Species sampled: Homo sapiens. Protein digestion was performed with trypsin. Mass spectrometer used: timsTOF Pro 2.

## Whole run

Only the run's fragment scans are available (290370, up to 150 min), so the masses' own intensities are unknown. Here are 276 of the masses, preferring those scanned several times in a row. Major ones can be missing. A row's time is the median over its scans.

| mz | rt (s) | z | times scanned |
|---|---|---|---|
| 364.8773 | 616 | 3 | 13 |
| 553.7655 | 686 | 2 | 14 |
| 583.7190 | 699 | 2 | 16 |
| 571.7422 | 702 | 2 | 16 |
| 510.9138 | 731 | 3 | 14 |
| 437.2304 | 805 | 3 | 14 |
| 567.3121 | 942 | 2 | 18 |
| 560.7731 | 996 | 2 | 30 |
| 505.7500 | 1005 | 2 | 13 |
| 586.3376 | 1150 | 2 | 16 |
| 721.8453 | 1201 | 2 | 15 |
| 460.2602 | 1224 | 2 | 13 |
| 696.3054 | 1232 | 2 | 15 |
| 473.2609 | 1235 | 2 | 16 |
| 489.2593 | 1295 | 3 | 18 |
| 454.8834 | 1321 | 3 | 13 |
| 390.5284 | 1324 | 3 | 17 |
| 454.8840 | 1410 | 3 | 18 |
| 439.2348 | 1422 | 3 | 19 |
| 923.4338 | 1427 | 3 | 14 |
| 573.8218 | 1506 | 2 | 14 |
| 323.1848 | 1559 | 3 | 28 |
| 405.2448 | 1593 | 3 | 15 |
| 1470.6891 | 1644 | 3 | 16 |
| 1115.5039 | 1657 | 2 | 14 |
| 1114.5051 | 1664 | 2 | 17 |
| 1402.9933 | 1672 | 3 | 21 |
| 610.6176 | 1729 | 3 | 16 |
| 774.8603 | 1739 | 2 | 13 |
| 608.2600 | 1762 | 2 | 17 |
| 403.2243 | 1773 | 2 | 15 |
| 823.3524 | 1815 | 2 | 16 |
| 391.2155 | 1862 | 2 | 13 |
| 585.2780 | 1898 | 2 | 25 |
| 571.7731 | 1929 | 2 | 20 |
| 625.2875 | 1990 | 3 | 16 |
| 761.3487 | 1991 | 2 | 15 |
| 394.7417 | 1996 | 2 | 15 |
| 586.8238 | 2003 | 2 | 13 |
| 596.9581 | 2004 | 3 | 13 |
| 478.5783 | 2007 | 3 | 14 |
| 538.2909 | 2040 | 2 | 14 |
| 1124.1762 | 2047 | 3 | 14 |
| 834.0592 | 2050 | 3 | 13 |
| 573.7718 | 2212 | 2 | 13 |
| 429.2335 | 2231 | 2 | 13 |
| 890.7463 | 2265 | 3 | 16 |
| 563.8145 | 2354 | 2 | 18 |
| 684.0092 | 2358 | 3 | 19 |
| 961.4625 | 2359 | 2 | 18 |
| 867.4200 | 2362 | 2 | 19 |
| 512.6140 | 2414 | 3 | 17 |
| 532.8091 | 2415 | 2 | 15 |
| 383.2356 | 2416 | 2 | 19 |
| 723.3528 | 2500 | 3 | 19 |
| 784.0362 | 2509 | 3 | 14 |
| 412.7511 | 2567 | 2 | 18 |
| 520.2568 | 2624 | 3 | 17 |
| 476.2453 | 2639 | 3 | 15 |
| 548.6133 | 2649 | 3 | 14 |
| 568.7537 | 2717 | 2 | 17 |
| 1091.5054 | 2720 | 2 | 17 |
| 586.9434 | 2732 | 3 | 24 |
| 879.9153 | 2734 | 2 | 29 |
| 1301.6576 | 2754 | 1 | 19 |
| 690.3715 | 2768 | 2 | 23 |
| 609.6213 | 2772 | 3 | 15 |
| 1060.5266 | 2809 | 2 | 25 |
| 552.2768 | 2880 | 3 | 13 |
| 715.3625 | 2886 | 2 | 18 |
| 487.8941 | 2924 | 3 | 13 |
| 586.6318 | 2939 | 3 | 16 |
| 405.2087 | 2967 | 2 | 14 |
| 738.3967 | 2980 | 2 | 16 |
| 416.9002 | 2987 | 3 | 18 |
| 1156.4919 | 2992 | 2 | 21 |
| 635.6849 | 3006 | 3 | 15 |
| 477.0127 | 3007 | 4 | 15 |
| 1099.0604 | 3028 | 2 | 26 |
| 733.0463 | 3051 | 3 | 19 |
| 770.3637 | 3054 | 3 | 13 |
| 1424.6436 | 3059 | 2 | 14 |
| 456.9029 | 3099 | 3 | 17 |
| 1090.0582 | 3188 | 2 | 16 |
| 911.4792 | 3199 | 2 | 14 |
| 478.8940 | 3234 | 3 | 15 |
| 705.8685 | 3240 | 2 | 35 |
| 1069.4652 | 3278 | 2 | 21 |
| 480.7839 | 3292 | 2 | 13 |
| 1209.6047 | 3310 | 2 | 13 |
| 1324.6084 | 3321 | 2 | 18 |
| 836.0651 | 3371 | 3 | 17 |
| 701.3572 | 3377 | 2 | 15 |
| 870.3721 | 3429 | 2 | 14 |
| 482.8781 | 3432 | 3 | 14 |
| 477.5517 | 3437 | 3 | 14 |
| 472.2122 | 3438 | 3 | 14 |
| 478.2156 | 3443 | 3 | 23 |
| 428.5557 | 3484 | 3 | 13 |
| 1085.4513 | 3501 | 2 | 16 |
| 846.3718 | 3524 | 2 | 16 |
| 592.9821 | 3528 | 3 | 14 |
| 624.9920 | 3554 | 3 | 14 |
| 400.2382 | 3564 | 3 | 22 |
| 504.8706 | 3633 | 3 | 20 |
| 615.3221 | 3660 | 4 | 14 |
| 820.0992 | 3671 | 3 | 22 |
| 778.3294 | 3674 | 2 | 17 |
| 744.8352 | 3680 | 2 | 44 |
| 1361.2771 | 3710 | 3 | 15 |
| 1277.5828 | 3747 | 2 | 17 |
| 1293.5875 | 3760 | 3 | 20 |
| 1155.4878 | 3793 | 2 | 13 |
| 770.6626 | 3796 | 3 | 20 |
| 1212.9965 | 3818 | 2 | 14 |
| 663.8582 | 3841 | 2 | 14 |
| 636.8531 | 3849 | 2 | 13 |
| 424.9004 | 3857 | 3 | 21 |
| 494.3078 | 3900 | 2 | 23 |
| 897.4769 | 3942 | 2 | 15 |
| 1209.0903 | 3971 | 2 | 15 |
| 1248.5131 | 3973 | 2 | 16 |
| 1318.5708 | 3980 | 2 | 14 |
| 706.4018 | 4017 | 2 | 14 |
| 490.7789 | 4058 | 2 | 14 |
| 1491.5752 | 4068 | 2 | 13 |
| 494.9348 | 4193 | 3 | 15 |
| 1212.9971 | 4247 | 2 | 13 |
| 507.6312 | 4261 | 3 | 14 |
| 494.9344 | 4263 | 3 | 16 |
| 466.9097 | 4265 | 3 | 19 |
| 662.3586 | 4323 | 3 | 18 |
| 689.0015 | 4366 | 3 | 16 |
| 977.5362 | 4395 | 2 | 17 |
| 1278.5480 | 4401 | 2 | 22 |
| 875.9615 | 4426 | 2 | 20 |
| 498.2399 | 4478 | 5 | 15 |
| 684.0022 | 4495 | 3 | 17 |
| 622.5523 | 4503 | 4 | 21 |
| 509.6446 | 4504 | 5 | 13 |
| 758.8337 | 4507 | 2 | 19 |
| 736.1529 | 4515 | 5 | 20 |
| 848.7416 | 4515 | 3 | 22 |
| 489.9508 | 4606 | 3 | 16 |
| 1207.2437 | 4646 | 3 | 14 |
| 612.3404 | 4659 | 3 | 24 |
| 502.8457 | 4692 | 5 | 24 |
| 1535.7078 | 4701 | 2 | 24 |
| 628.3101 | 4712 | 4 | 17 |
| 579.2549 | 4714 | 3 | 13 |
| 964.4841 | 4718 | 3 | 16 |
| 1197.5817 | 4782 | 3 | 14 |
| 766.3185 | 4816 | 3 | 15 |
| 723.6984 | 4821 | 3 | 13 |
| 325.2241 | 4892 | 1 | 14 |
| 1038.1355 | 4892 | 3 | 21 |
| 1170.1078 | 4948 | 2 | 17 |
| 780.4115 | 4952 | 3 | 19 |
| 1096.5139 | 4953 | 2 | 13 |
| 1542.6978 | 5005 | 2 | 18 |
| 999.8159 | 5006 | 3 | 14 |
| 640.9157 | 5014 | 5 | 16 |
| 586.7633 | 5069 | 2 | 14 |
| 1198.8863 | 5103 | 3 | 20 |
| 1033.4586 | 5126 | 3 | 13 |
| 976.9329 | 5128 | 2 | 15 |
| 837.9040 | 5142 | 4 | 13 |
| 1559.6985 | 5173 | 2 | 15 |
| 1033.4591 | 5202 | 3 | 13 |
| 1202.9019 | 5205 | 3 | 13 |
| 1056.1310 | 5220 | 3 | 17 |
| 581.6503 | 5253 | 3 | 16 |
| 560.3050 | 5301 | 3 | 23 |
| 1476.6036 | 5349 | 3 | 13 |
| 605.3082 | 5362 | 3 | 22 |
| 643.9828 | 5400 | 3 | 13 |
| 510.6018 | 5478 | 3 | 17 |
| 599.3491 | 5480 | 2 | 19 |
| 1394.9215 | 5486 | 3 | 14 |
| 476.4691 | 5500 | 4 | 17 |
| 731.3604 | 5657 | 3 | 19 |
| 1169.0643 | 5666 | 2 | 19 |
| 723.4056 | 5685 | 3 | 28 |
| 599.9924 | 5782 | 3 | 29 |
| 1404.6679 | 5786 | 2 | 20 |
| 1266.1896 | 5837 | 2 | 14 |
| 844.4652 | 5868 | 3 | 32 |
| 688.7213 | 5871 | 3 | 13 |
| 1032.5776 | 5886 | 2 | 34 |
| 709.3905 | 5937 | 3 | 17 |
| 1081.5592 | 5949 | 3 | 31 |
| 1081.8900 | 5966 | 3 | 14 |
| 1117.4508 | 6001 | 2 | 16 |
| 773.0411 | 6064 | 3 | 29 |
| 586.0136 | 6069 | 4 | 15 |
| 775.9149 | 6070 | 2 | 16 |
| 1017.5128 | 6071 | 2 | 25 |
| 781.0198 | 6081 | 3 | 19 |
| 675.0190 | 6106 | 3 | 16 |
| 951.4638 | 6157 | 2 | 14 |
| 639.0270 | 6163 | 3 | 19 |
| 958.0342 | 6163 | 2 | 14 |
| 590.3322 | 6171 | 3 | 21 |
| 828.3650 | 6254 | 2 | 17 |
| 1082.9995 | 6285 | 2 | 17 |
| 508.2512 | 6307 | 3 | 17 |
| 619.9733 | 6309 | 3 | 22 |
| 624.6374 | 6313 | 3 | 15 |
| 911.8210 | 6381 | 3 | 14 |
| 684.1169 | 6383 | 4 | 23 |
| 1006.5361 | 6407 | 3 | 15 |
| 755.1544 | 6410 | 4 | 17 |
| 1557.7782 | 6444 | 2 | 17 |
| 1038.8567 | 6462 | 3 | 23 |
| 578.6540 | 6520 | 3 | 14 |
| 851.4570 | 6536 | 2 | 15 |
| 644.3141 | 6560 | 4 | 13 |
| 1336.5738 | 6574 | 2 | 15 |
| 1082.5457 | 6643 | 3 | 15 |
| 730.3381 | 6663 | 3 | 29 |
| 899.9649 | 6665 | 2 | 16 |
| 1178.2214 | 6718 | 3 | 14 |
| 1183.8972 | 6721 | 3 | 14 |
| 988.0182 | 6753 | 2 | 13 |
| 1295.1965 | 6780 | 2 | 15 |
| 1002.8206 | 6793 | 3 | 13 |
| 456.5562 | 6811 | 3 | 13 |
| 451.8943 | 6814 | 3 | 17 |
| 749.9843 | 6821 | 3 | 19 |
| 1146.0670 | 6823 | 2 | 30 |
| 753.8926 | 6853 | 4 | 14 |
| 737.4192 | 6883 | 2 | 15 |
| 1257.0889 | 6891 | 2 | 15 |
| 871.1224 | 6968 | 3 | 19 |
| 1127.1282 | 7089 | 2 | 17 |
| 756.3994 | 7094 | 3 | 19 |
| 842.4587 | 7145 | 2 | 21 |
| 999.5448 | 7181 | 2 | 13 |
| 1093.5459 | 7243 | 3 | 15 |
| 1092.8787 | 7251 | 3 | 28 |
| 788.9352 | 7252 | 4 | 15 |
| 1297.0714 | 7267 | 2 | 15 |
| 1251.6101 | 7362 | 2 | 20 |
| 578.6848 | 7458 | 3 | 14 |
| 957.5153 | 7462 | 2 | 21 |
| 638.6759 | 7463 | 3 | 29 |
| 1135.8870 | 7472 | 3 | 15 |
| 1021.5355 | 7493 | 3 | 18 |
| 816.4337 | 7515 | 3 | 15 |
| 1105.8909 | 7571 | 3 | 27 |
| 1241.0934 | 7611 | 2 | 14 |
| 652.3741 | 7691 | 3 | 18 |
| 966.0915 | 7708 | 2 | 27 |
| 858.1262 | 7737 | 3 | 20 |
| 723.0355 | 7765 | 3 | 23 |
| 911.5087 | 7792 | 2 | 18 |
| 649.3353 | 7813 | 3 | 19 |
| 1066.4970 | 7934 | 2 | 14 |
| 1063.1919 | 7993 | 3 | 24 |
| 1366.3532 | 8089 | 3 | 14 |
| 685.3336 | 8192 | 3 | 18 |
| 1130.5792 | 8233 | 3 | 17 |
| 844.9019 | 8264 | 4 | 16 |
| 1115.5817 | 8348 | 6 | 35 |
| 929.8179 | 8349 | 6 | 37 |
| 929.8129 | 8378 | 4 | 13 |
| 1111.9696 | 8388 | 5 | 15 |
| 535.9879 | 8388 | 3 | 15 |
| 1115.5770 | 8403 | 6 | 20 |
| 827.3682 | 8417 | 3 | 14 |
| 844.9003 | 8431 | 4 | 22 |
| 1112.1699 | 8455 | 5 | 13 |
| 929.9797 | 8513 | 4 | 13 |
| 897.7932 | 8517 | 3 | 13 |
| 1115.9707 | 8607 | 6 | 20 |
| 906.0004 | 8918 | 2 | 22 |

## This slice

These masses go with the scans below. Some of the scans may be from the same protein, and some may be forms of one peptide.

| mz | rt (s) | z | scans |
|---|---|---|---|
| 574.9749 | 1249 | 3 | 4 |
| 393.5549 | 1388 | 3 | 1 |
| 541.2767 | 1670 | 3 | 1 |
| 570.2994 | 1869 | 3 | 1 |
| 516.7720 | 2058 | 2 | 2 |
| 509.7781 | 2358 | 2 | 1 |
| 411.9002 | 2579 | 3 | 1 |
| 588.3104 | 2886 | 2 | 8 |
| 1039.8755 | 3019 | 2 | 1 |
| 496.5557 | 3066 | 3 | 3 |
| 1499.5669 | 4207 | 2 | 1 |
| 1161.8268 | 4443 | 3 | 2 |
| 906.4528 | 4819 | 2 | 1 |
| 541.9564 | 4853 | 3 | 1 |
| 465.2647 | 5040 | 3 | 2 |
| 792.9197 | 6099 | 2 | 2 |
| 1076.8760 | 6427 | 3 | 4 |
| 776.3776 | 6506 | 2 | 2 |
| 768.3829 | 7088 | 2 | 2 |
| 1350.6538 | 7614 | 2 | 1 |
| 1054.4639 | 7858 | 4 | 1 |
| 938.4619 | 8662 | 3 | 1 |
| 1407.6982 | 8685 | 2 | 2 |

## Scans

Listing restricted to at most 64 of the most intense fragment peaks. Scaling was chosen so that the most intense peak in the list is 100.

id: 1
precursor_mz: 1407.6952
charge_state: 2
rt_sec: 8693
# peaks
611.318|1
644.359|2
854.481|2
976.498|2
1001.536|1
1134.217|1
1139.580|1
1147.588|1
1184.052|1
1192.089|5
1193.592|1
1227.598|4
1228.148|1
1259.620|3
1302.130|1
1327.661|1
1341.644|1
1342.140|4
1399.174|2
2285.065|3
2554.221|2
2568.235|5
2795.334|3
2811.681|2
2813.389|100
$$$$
Candidate peptides:
1. TLRDIETFYNTSIEEM(ox)PLNVADLI at M+1	0.85
2. anything else	0.15
Fragment assignments: {"2813.389": "precursor", "1192.089": "b20^2", "1342.140": "b23^2 M+1", "1227.598": "b21^2", "1259.620": "y11", "644.359": "y6", "976.498": "b8", "1139.580": "b9", "1341.644": "b23^2", "1001.536": "y9"}

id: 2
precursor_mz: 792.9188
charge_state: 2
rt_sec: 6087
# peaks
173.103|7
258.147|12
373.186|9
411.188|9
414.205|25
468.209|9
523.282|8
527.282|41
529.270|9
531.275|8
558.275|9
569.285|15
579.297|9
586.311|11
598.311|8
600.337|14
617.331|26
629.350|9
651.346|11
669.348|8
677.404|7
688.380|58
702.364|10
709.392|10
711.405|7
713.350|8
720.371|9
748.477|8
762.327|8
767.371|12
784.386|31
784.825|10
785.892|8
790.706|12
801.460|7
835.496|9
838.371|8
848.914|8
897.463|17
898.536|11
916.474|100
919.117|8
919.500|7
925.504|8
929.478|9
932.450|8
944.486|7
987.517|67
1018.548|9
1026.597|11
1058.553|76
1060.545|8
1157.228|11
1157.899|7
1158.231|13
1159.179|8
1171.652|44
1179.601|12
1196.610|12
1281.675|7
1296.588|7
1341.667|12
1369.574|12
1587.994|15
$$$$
Candidate peptides:
1. DGLQLAADIASLQNR	0.99
Fragment assignments: {"916.474": "y8", "1058.553": "y10", "987.517": "y9", "688.380": "y6", "1171.652": "y11", "527.282": "b5", "784.386": "b8", "617.331": "y5", "414.205": "b4", "897.463": "b9", "258.147": "a3", "767.371": "b8-17", "651.346": "b7-18", "669.348": "b7", "598.311": "b6", "1281.675": "y12-18", "801.460": "y7"}

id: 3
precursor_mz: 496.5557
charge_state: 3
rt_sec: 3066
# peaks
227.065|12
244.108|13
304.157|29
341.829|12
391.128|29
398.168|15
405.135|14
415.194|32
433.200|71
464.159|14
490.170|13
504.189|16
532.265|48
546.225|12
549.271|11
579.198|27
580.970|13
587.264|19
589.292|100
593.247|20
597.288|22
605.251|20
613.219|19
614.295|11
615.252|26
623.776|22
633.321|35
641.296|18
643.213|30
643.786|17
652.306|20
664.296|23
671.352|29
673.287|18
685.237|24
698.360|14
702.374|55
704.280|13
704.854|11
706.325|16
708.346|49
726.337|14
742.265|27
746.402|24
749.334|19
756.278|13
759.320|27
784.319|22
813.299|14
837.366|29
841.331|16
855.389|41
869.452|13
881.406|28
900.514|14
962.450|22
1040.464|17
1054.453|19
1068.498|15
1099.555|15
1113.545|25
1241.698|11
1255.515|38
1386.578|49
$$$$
Candidate peptides:
1. VAGM(ox)DVELTVEER, carrying an aluminium ion in place of three protons (+23.958 Da) at an undetermined site	0.90
Fragment assignments: {"433.200": "y3", "532.265": "y4", "633.321": "y5", "415.194": "y3-18", "304.157": "y2", "742.265": "b7", "746.402": "y6", "613.219": "b6"}

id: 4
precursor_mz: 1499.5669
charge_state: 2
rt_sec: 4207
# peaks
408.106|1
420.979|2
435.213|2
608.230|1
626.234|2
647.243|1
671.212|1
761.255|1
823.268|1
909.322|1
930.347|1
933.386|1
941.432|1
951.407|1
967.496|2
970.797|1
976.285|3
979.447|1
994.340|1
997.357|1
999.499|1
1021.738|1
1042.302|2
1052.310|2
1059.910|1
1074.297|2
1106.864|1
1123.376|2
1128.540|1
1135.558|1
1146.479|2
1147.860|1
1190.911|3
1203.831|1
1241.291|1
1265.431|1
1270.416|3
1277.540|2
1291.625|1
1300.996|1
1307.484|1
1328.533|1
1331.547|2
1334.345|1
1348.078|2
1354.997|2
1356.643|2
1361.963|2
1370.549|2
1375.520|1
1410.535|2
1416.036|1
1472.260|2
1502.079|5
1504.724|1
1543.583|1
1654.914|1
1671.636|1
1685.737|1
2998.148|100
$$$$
Candidate peptides:
1. EDM(diox)AALEKDYEEVGADSADGEDEGEEY	0.35
2. anything else	0.65
Fragment assignments: {"2998.148": "precursor", "626.234": "y5", "909.322": "y8-18", "408.106": "b3", "1671.636": "y16", "608.230": "y5-18"}

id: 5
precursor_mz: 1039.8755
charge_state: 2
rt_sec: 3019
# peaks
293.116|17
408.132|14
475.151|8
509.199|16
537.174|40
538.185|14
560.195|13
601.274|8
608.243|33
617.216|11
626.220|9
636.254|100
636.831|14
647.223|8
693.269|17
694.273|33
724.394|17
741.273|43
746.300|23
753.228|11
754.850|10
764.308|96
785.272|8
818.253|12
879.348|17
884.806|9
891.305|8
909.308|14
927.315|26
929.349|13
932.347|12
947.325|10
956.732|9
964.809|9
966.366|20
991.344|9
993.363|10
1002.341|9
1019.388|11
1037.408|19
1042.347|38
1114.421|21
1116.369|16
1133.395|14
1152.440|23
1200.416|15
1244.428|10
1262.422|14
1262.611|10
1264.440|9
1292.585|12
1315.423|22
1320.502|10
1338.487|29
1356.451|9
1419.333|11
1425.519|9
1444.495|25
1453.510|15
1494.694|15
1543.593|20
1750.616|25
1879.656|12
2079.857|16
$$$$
Candidate peptides:
1. DYEEVGADSADGEDEGEEY	0.99
Fragment assignments: {"636.254": "b5", "764.308": "b7", "537.174": "b4", "1042.347": "y9", "1338.487": "b13", "927.315": "y8", "1750.616": "b17-18", "1152.440": "b11", "746.300": "b7-18", "1315.423": "y12", "966.366": "b9", "1037.408": "b10", "879.348": "b8", "693.269": "b6", "293.116": "y2-18", "1453.510": "b14", "1200.416": "y11", "408.132": "b3", "909.308": "y8-18", "1879.656": "b18-18", "1019.388": "b10-18", "1320.502": "b13-18", "626.220": "y5", "1425.519": "y14-18"}

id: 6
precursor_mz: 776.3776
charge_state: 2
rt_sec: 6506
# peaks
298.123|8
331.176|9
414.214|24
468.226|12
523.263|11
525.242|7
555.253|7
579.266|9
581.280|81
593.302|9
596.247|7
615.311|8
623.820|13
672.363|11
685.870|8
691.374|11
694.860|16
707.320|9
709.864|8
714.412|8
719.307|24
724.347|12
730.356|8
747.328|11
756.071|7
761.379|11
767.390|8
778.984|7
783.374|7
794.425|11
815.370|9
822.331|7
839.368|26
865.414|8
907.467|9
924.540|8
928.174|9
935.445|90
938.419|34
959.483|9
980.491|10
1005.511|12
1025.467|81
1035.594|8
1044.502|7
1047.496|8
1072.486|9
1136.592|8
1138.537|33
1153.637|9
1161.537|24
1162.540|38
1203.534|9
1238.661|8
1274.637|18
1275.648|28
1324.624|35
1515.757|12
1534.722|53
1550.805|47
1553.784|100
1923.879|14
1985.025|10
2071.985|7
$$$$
Candidate peptides:
1. LNWLSVDFNNW(ox)K	0.75
2. anything else	0.25
Fragment assignments: {"1025.467": "y8", "1324.624": "y10", "938.419": "y7", "1138.537": "y9", "839.368": "y6", "414.214": "b3", "724.347": "y5", "707.320": "y5-17", "331.176": "y2-18", "767.390": "precursor-18^2", "822.331": "y6-17"}

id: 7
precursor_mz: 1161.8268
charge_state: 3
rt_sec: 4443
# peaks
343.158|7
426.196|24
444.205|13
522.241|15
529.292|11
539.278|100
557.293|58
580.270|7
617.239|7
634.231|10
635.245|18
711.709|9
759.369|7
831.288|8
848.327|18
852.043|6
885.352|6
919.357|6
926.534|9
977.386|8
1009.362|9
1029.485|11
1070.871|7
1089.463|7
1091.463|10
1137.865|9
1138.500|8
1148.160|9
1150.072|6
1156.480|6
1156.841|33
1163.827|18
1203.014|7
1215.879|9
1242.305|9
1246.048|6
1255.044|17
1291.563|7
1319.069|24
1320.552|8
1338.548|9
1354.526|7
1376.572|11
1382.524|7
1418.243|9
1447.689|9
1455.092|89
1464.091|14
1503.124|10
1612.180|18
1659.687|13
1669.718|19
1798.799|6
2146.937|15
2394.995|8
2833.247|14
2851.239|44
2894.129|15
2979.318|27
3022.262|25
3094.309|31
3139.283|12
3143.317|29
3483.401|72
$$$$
Candidate peptides:
1. DNLTLW(ox)TSDM(ox)QGDGEEQNKEALQDVEDENQ	0.40
2. anything else	0.60
Fragment assignments: {"539.278": "b5-18", "1455.092": "y25-18^2", "557.293": "b5", "3094.309": "b27", "3022.262": "y26-18", "426.196": "b4-18", "1612.180": "b28^2", "848.327": "y7", "1464.091": "y25^2", "444.205": "b4", "1376.572": "b12-18", "634.231": "y5", "2394.995": "b21", "1320.552": "b11-17", "1354.526": "y24-17^2", "343.158": "b3", "1089.463": "y9", "759.369": "b6"}

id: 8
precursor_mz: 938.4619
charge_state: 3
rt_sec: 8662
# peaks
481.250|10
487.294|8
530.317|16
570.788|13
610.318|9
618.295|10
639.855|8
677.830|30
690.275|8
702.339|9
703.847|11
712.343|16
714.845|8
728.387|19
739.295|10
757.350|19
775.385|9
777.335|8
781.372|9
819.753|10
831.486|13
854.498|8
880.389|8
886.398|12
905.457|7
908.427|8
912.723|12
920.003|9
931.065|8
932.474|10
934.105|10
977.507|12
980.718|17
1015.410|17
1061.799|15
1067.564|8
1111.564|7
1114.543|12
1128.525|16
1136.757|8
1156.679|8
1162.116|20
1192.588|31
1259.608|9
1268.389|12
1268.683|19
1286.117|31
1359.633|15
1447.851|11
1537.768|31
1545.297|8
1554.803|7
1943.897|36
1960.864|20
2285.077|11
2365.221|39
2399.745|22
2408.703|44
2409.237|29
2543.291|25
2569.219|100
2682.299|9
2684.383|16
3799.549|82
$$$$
Candidate peptides:
1. TLRDIETFYNTSIEEM(ox)PLNVADLI	0.90
Fragment assignments: {"2569.219": "b22", "1537.768": "b13-17", "677.830": "b11^2", "728.387": "b6", "712.343": "b12-18^2", "530.317": "y5", "618.295": "b10-18^2", "932.474": "precursor-18^3", "610.318": "internal PLNVAD", "1259.608": "y11", "2682.299": "b23", "854.498": "y8", "1554.803": "b13"}

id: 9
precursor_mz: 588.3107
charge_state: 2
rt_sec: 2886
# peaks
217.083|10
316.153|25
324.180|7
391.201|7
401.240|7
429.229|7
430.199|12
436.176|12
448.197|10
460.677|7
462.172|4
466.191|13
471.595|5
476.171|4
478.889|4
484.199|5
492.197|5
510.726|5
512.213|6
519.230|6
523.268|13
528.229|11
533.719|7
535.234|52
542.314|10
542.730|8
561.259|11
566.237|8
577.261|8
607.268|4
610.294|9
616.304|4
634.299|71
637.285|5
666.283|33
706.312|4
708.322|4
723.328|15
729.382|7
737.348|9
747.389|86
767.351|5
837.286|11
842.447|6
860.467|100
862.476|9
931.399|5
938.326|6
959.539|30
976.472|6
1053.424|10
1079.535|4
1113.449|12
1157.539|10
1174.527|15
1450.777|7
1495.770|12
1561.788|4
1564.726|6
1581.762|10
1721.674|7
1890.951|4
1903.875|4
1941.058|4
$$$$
Candidate peptides:
1. SEVLLVSEDGK	0.99
Fragment assignments: {"860.467": "y8", "747.389": "y7", "634.299": "y6", "535.234": "y5", "959.539": "y9", "316.153": "b3", "430.199": "y4-18", "448.197": "y4", "542.314": "b5", "217.083": "b2", "401.240": "a4", "429.229": "b4", "729.382": "y7-18", "842.447": "y8-18", "616.304": "y6-18"}

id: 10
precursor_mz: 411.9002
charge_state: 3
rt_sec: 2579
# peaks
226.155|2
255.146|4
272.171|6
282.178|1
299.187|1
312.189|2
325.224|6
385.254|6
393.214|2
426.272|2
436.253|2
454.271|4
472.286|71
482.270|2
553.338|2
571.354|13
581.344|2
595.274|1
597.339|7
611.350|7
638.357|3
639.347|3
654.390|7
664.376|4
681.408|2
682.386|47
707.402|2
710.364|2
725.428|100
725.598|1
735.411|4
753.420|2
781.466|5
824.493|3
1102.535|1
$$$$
Candidate peptides:
1. GRQVHSPSPLR	0.60
2. anything else	0.40
Fragment assignments: {"472.286": "y4", "385.254": "y3", "454.271": "y4-18", "638.357": "y6-18", "639.347": "y6-17"}

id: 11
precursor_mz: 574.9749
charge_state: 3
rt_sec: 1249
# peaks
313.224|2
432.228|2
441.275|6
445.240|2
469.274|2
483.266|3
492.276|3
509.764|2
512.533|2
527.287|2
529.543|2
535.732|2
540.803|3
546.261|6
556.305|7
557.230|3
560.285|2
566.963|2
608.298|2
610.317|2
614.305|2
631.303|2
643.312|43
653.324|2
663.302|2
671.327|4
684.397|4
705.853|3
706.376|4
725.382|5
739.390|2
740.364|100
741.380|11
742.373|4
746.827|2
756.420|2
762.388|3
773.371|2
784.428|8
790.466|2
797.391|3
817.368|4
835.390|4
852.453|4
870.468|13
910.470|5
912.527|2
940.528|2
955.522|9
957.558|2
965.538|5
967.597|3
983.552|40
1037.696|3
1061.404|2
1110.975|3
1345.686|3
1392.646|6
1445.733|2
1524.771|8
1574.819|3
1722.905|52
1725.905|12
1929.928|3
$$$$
Candidate peptides:
1. AKIQDKEGIPPDQQR	0.99
Fragment assignments: {"740.364": "y6", "1722.905": "precursor", "643.312": "y5", "983.552": "b9", "870.468": "b8", "556.305": "b5", "441.275": "b4", "546.261": "y4", "965.538": "b9-18", "910.470": "y8", "852.453": "b8-18", "684.397": "b6", "492.276": "b9^2", "483.266": "b9-18^2", "762.388": "y13^2", "540.803": "b10^2", "705.853": "y12^2", "313.224": "b3"}

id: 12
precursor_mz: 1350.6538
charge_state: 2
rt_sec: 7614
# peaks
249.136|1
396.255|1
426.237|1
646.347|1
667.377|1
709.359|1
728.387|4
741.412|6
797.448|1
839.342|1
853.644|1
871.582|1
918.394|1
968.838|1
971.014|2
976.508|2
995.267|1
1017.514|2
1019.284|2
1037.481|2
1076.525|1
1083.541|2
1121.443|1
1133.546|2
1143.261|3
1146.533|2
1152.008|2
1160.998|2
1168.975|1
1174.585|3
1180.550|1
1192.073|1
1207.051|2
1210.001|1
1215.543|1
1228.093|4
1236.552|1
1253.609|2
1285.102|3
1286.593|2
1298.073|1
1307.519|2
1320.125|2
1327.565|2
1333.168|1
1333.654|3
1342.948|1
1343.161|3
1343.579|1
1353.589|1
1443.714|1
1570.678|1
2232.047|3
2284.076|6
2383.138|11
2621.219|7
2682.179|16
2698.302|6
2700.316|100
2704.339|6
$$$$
Compared with scan 8, the neutral mass is about 113.07 Da lighter. Shared peaks include scan 8's b6. Moved by the same mass: that scan's y8 to 741.412 (y7 here), y11 to 1146.533 (y10 here).
Candidate peptides:
1. TLRDIETFYNTSIEEM(ox)PLNVADL	0.90
Fragment assignments: {"2383.138": "b20", "741.412": "y7", "2284.076": "b19", "728.387": "b6", "1285.102": "b22^2", "976.508": "b8", "1253.609": "b10", "1146.533": "y10", "1133.546": "b19-18^2", "1192.073": "b20^2", "1076.525": "b18-18^2"}

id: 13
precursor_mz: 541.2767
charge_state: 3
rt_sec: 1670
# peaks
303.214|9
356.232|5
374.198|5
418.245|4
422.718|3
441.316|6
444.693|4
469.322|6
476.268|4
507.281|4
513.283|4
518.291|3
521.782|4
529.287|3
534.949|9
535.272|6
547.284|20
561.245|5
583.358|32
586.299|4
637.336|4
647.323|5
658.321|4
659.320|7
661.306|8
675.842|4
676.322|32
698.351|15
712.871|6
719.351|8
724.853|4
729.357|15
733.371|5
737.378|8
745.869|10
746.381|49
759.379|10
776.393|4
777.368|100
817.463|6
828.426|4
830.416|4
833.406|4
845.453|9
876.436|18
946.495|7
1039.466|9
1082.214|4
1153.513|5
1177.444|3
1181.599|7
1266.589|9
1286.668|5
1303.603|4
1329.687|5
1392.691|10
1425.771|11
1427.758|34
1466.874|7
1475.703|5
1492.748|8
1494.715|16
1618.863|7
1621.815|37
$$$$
Candidate peptides:
1. KGVAINM(diox)VTEEDKR	0.90
Fragment assignments: {"777.368": "y6", "746.381": "b7", "1621.815": "precursor", "583.358": "b6", "676.322": "y5", "547.284": "y4", "876.436": "y7", "729.357": "b7-17", "1266.589": "y10", "845.453": "b8", "303.214": "y2", "1039.466": "y8", "946.495": "b9", "469.322": "b5", "817.463": "a8", "535.272": "precursor-18^3", "441.316": "a5", "1153.513": "y9", "1475.703": "y13-18", "356.232": "b4", "418.245": "y3", "658.321": "y5-18", "828.426": "b8-17"}

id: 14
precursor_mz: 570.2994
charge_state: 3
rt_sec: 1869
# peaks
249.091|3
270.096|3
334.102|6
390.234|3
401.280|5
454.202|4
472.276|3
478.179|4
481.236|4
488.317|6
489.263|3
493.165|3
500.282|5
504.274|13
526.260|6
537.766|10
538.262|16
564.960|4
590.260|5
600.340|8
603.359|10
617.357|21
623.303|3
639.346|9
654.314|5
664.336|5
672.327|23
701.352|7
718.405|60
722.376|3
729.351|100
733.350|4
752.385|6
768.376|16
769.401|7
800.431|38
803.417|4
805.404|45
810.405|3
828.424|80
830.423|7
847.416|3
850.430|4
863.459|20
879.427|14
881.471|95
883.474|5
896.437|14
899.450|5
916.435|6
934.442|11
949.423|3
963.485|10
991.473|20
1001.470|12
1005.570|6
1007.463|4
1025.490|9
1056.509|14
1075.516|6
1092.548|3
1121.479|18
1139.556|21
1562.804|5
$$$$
Candidate peptides:
1. LRTEGDGVYTLNDKK	0.99
Fragment assignments: {"729.351": "b7", "881.471": "y7", "828.424": "b8", "718.405": "y6", "672.327": "b6", "617.357": "y5", "991.473": "b9", "863.459": "y7-18", "538.262": "b10-17^2", "504.274": "y4", "963.485": "a9", "537.766": "b10-18^2", "600.340": "y5-17", "701.352": "a7", "1075.516": "b10-17", "654.314": "b6-18", "1562.804": "b14", "500.282": "b4", "390.234": "y3", "810.405": "b8-18", "1092.548": "b10"}

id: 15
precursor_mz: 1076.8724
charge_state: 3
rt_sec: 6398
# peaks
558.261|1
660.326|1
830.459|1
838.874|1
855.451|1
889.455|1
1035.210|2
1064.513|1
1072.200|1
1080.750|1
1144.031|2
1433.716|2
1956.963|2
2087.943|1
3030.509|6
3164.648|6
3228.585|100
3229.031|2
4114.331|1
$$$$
Candidate peptides:
1. KAPGFGGFGSSAVSGGSTAAM(ox)ITETIIETDKPK	0.60
2. anything else	0.40
Fragment assignments: {"889.455": "y16^2", "1064.513": "b12", "830.459": "y7"}

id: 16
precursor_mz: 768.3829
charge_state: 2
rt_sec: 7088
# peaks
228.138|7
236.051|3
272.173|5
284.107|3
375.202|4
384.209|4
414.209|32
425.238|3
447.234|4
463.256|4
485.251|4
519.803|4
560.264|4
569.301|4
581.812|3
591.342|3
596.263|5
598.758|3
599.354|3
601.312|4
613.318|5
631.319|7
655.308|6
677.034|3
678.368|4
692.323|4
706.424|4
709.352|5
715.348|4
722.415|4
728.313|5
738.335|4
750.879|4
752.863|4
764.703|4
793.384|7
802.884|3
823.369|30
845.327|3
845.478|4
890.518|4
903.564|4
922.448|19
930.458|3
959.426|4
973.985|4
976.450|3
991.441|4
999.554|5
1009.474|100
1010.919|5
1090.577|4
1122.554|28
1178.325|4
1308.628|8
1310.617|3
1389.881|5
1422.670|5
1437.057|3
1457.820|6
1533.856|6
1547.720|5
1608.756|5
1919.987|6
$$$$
Candidate peptides:
1. LNWLSVDFNNWK	0.99
Fragment assignments: {"1009.474": "y8", "414.209": "b3", "823.369": "y6", "1122.554": "y9", "922.448": "y7", "1308.628": "y10", "228.138": "b2", "1422.670": "y11", "447.234": "y3"}

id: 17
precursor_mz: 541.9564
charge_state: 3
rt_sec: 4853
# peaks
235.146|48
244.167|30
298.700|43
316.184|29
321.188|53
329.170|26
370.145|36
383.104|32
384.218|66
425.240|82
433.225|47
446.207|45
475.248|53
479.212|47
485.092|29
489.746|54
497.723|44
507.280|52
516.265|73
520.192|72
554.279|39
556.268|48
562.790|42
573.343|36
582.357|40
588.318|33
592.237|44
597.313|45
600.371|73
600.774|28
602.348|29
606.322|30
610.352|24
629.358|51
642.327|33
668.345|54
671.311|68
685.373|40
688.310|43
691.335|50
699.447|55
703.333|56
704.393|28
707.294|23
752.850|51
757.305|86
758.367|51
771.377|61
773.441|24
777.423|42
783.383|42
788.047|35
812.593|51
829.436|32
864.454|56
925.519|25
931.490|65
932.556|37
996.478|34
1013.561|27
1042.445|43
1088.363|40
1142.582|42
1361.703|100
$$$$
Candidate peptides: unassigned

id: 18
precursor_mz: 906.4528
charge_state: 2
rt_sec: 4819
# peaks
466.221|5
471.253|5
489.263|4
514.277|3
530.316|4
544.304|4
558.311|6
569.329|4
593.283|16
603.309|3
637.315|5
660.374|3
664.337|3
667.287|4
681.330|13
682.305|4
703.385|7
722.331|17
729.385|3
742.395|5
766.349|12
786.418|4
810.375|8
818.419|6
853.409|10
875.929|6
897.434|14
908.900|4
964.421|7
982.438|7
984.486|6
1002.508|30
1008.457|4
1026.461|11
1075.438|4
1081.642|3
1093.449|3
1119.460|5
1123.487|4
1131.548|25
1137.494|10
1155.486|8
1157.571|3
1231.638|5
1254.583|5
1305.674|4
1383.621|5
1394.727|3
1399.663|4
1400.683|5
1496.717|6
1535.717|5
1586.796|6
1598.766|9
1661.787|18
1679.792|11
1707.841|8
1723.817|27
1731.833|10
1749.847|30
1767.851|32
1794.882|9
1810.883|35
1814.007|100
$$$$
Candidate peptides: none found

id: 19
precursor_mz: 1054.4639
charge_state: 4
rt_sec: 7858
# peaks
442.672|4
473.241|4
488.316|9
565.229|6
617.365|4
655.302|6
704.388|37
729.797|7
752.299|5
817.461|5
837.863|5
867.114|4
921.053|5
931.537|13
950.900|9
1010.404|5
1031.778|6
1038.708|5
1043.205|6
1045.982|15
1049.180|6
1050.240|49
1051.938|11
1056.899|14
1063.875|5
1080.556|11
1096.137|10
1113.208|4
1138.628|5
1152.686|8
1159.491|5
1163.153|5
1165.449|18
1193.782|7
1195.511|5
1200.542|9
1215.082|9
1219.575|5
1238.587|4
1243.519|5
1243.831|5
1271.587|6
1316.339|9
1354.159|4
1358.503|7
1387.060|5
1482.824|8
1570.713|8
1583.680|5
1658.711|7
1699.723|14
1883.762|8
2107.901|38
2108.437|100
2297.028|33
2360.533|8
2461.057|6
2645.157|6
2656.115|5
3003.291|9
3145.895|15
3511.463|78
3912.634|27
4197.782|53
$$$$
Candidate peptides:
1. SRDNGPDGM(ox)EPEGVIESNWNEIVDSFDDM(diox)NLSESLLR	0.25
2. SRDNGPDGM(ox)EPEGVIESNW(diox)NEIVDSFDDMNLSESLLR	0.10
3. anything else	0.65
Fragment assignments, taking the likeliest candidate: {"3511.463": "b31", "704.388": "y6", "2297.028": "y19-18", "1699.723": "b16", "931.537": "y8", "950.900": "b18^2", "488.316": "y4", "1570.713": "y27^2", "1883.762": "b18-17", "1358.503": "b13", "2645.157": "y22", "617.365": "y5"}

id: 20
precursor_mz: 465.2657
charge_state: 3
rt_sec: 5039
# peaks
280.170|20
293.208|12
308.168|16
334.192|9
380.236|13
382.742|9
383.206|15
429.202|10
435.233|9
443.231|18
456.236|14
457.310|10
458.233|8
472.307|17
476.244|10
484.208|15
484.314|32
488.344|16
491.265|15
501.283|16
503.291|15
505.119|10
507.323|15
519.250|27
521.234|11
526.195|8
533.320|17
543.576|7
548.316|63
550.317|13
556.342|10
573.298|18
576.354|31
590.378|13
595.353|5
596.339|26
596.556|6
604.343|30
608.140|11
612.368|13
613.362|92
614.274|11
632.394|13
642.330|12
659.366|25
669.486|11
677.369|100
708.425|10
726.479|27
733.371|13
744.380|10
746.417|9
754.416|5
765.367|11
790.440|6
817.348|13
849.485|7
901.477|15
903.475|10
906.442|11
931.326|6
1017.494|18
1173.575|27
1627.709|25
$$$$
Candidate peptides:
1. LKFSQIELM(ox)LR	0.90
Fragment assignments: {"613.362": "y5-64", "548.316": "y4", "604.343": "b5", "901.477": "y7-17", "476.244": "internal FSQI", "435.233": "y3", "790.440": "y6"}

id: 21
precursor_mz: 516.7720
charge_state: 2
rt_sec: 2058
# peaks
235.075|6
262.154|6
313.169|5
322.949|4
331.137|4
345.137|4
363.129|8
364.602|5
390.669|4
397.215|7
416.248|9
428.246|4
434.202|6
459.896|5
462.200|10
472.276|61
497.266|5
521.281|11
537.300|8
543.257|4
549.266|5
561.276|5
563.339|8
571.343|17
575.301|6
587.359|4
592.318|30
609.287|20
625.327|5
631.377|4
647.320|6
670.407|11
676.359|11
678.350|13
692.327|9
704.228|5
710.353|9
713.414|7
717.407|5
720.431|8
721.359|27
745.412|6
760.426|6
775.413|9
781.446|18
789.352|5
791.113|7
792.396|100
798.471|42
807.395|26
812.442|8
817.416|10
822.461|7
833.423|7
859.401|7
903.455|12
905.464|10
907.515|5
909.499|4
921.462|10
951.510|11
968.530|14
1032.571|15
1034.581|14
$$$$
Candidate peptides:
1. SM(ox)QVVPLDK	0.99
Fragment assignments: {"472.276": "y4", "798.471": "y7", "781.446": "y7-17", "571.343": "y5", "670.407": "y6", "462.200": "b4", "363.129": "b3", "235.075": "b2", "561.276": "b5", "543.257": "b5-18"}

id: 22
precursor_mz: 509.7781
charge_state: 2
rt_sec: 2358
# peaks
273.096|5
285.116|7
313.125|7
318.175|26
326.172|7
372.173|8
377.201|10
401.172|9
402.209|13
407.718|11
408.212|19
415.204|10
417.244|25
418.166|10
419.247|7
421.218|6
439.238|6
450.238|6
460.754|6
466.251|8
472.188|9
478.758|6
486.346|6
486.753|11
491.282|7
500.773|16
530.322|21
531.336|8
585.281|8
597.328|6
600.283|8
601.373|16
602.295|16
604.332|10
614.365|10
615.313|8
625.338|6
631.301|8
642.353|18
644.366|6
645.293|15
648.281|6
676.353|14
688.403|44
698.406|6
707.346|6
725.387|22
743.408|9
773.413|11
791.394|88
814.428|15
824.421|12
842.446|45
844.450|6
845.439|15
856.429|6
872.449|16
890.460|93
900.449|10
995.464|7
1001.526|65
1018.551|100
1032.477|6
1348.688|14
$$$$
Candidate peptides:
1. KVDWLTEK	0.99
Fragment assignments: {"1018.551": "precursor", "890.460": "y7", "791.394": "y6", "725.387": "b6-18", "642.353": "b5", "872.449": "b7", "500.773": "precursor-18^2", "676.353": "y5", "377.201": "y3", "614.365": "a5", "743.408": "b6", "326.172": "b3-17", "625.338": "b5-17", "844.450": "a7"}

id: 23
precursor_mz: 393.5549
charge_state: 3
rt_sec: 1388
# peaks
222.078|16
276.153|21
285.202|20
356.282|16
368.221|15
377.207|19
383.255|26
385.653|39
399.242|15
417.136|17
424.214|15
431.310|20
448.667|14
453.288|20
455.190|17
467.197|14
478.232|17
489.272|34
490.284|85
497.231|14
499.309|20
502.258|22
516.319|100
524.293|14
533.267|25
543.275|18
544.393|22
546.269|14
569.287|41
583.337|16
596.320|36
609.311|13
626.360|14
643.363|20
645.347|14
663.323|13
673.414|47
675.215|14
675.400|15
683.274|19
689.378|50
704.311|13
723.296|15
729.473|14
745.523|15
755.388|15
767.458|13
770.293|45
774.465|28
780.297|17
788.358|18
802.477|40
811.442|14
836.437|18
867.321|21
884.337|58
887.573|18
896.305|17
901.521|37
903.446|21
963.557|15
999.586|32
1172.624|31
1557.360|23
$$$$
Candidate peptides: no peptide assigned

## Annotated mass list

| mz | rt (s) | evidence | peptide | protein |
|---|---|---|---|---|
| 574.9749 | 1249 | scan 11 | AKIQDKEGIPPDQQR | UBA52 (or a close relative) |
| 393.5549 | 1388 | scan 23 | unknown | - |
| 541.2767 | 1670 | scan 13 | KGVAINM(diox)VTEEDKR | EIF4A1 |
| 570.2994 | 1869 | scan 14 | LRTEGDGVYTLNDKK | HP (or a close relative) |
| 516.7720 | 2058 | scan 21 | SM(ox)QVVPLDK | GNL3 |
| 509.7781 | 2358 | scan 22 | KVDWLTEK | EIF4A1 (or a close relative) |
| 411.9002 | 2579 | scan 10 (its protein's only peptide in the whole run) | GRQVHSPSPLR (uncertain) | RCCD1, if the peptide is right (rests on one peptide) |
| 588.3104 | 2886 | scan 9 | SEVLLVSEDGK | NAGK |
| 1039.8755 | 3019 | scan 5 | DYEEVGADSADGEDEGEEY | TUBA1C |
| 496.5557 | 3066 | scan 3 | VAGM(ox)DVELTVEER with an aluminium ion in place of three protons (+23.958 Da) (unlocalised) | YWHAE |
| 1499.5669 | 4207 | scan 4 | EDM(diox)AALEKDYEEVGADSADGEDEGEEY (only a guess) | TUBA1C, if the peptide is right |
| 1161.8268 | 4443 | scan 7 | DNLTLW(ox)TSDM(ox)QGDGEEQNKEALQDVEDENQ (only a guess) | YWHAE, if the peptide is right |
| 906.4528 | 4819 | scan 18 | unknown | - |
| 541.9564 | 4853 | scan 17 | unknown | - |
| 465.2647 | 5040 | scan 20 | LKFSQIELM(ox)LR | ANKRD22 |
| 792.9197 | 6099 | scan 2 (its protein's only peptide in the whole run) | DGLQLAADIASLQNR | VMA22 (rests on one peptide) |
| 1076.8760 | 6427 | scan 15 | KAPGFGGFGSSAVSGGSTAAM(ox)ITETIIETDKPK (uncertain) | ARCN1, if the peptide is right |
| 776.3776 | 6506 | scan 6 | LNWLSVDFNNW(ox)K (uncertain) | PTGES3, if the peptide is right |
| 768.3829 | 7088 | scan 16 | LNWLSVDFNNWK | PTGES3 |
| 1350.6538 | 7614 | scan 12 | TLRDIETFYNTSIEEM(ox)PLNVADL | EIF4A1 |
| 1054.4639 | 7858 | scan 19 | SRDNGPDGM(ox)EPEGVIESNWNEIVDSFDDM(diox)NLSESLLR (only a guess) | EIF4A1, if the peptide is right |
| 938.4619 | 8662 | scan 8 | TLRDIETFYNTSIEEM(ox)PLNVADLI | EIF4A1 |
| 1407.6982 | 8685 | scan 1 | TLRDIETFYNTSIEEM(ox)PLNVADLI at M+1 | EIF4A1 |

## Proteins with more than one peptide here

- Scans 1, 8, 12, 13 and 22: 4 peptides of Eukaryotic initiation factor 4A-I (EIF4A1, P60842). These scans cover residues 284-291 and 369-406 of its 406 residues. 1 of the peptides could also come from a close relative. Scan 19 may belong here too.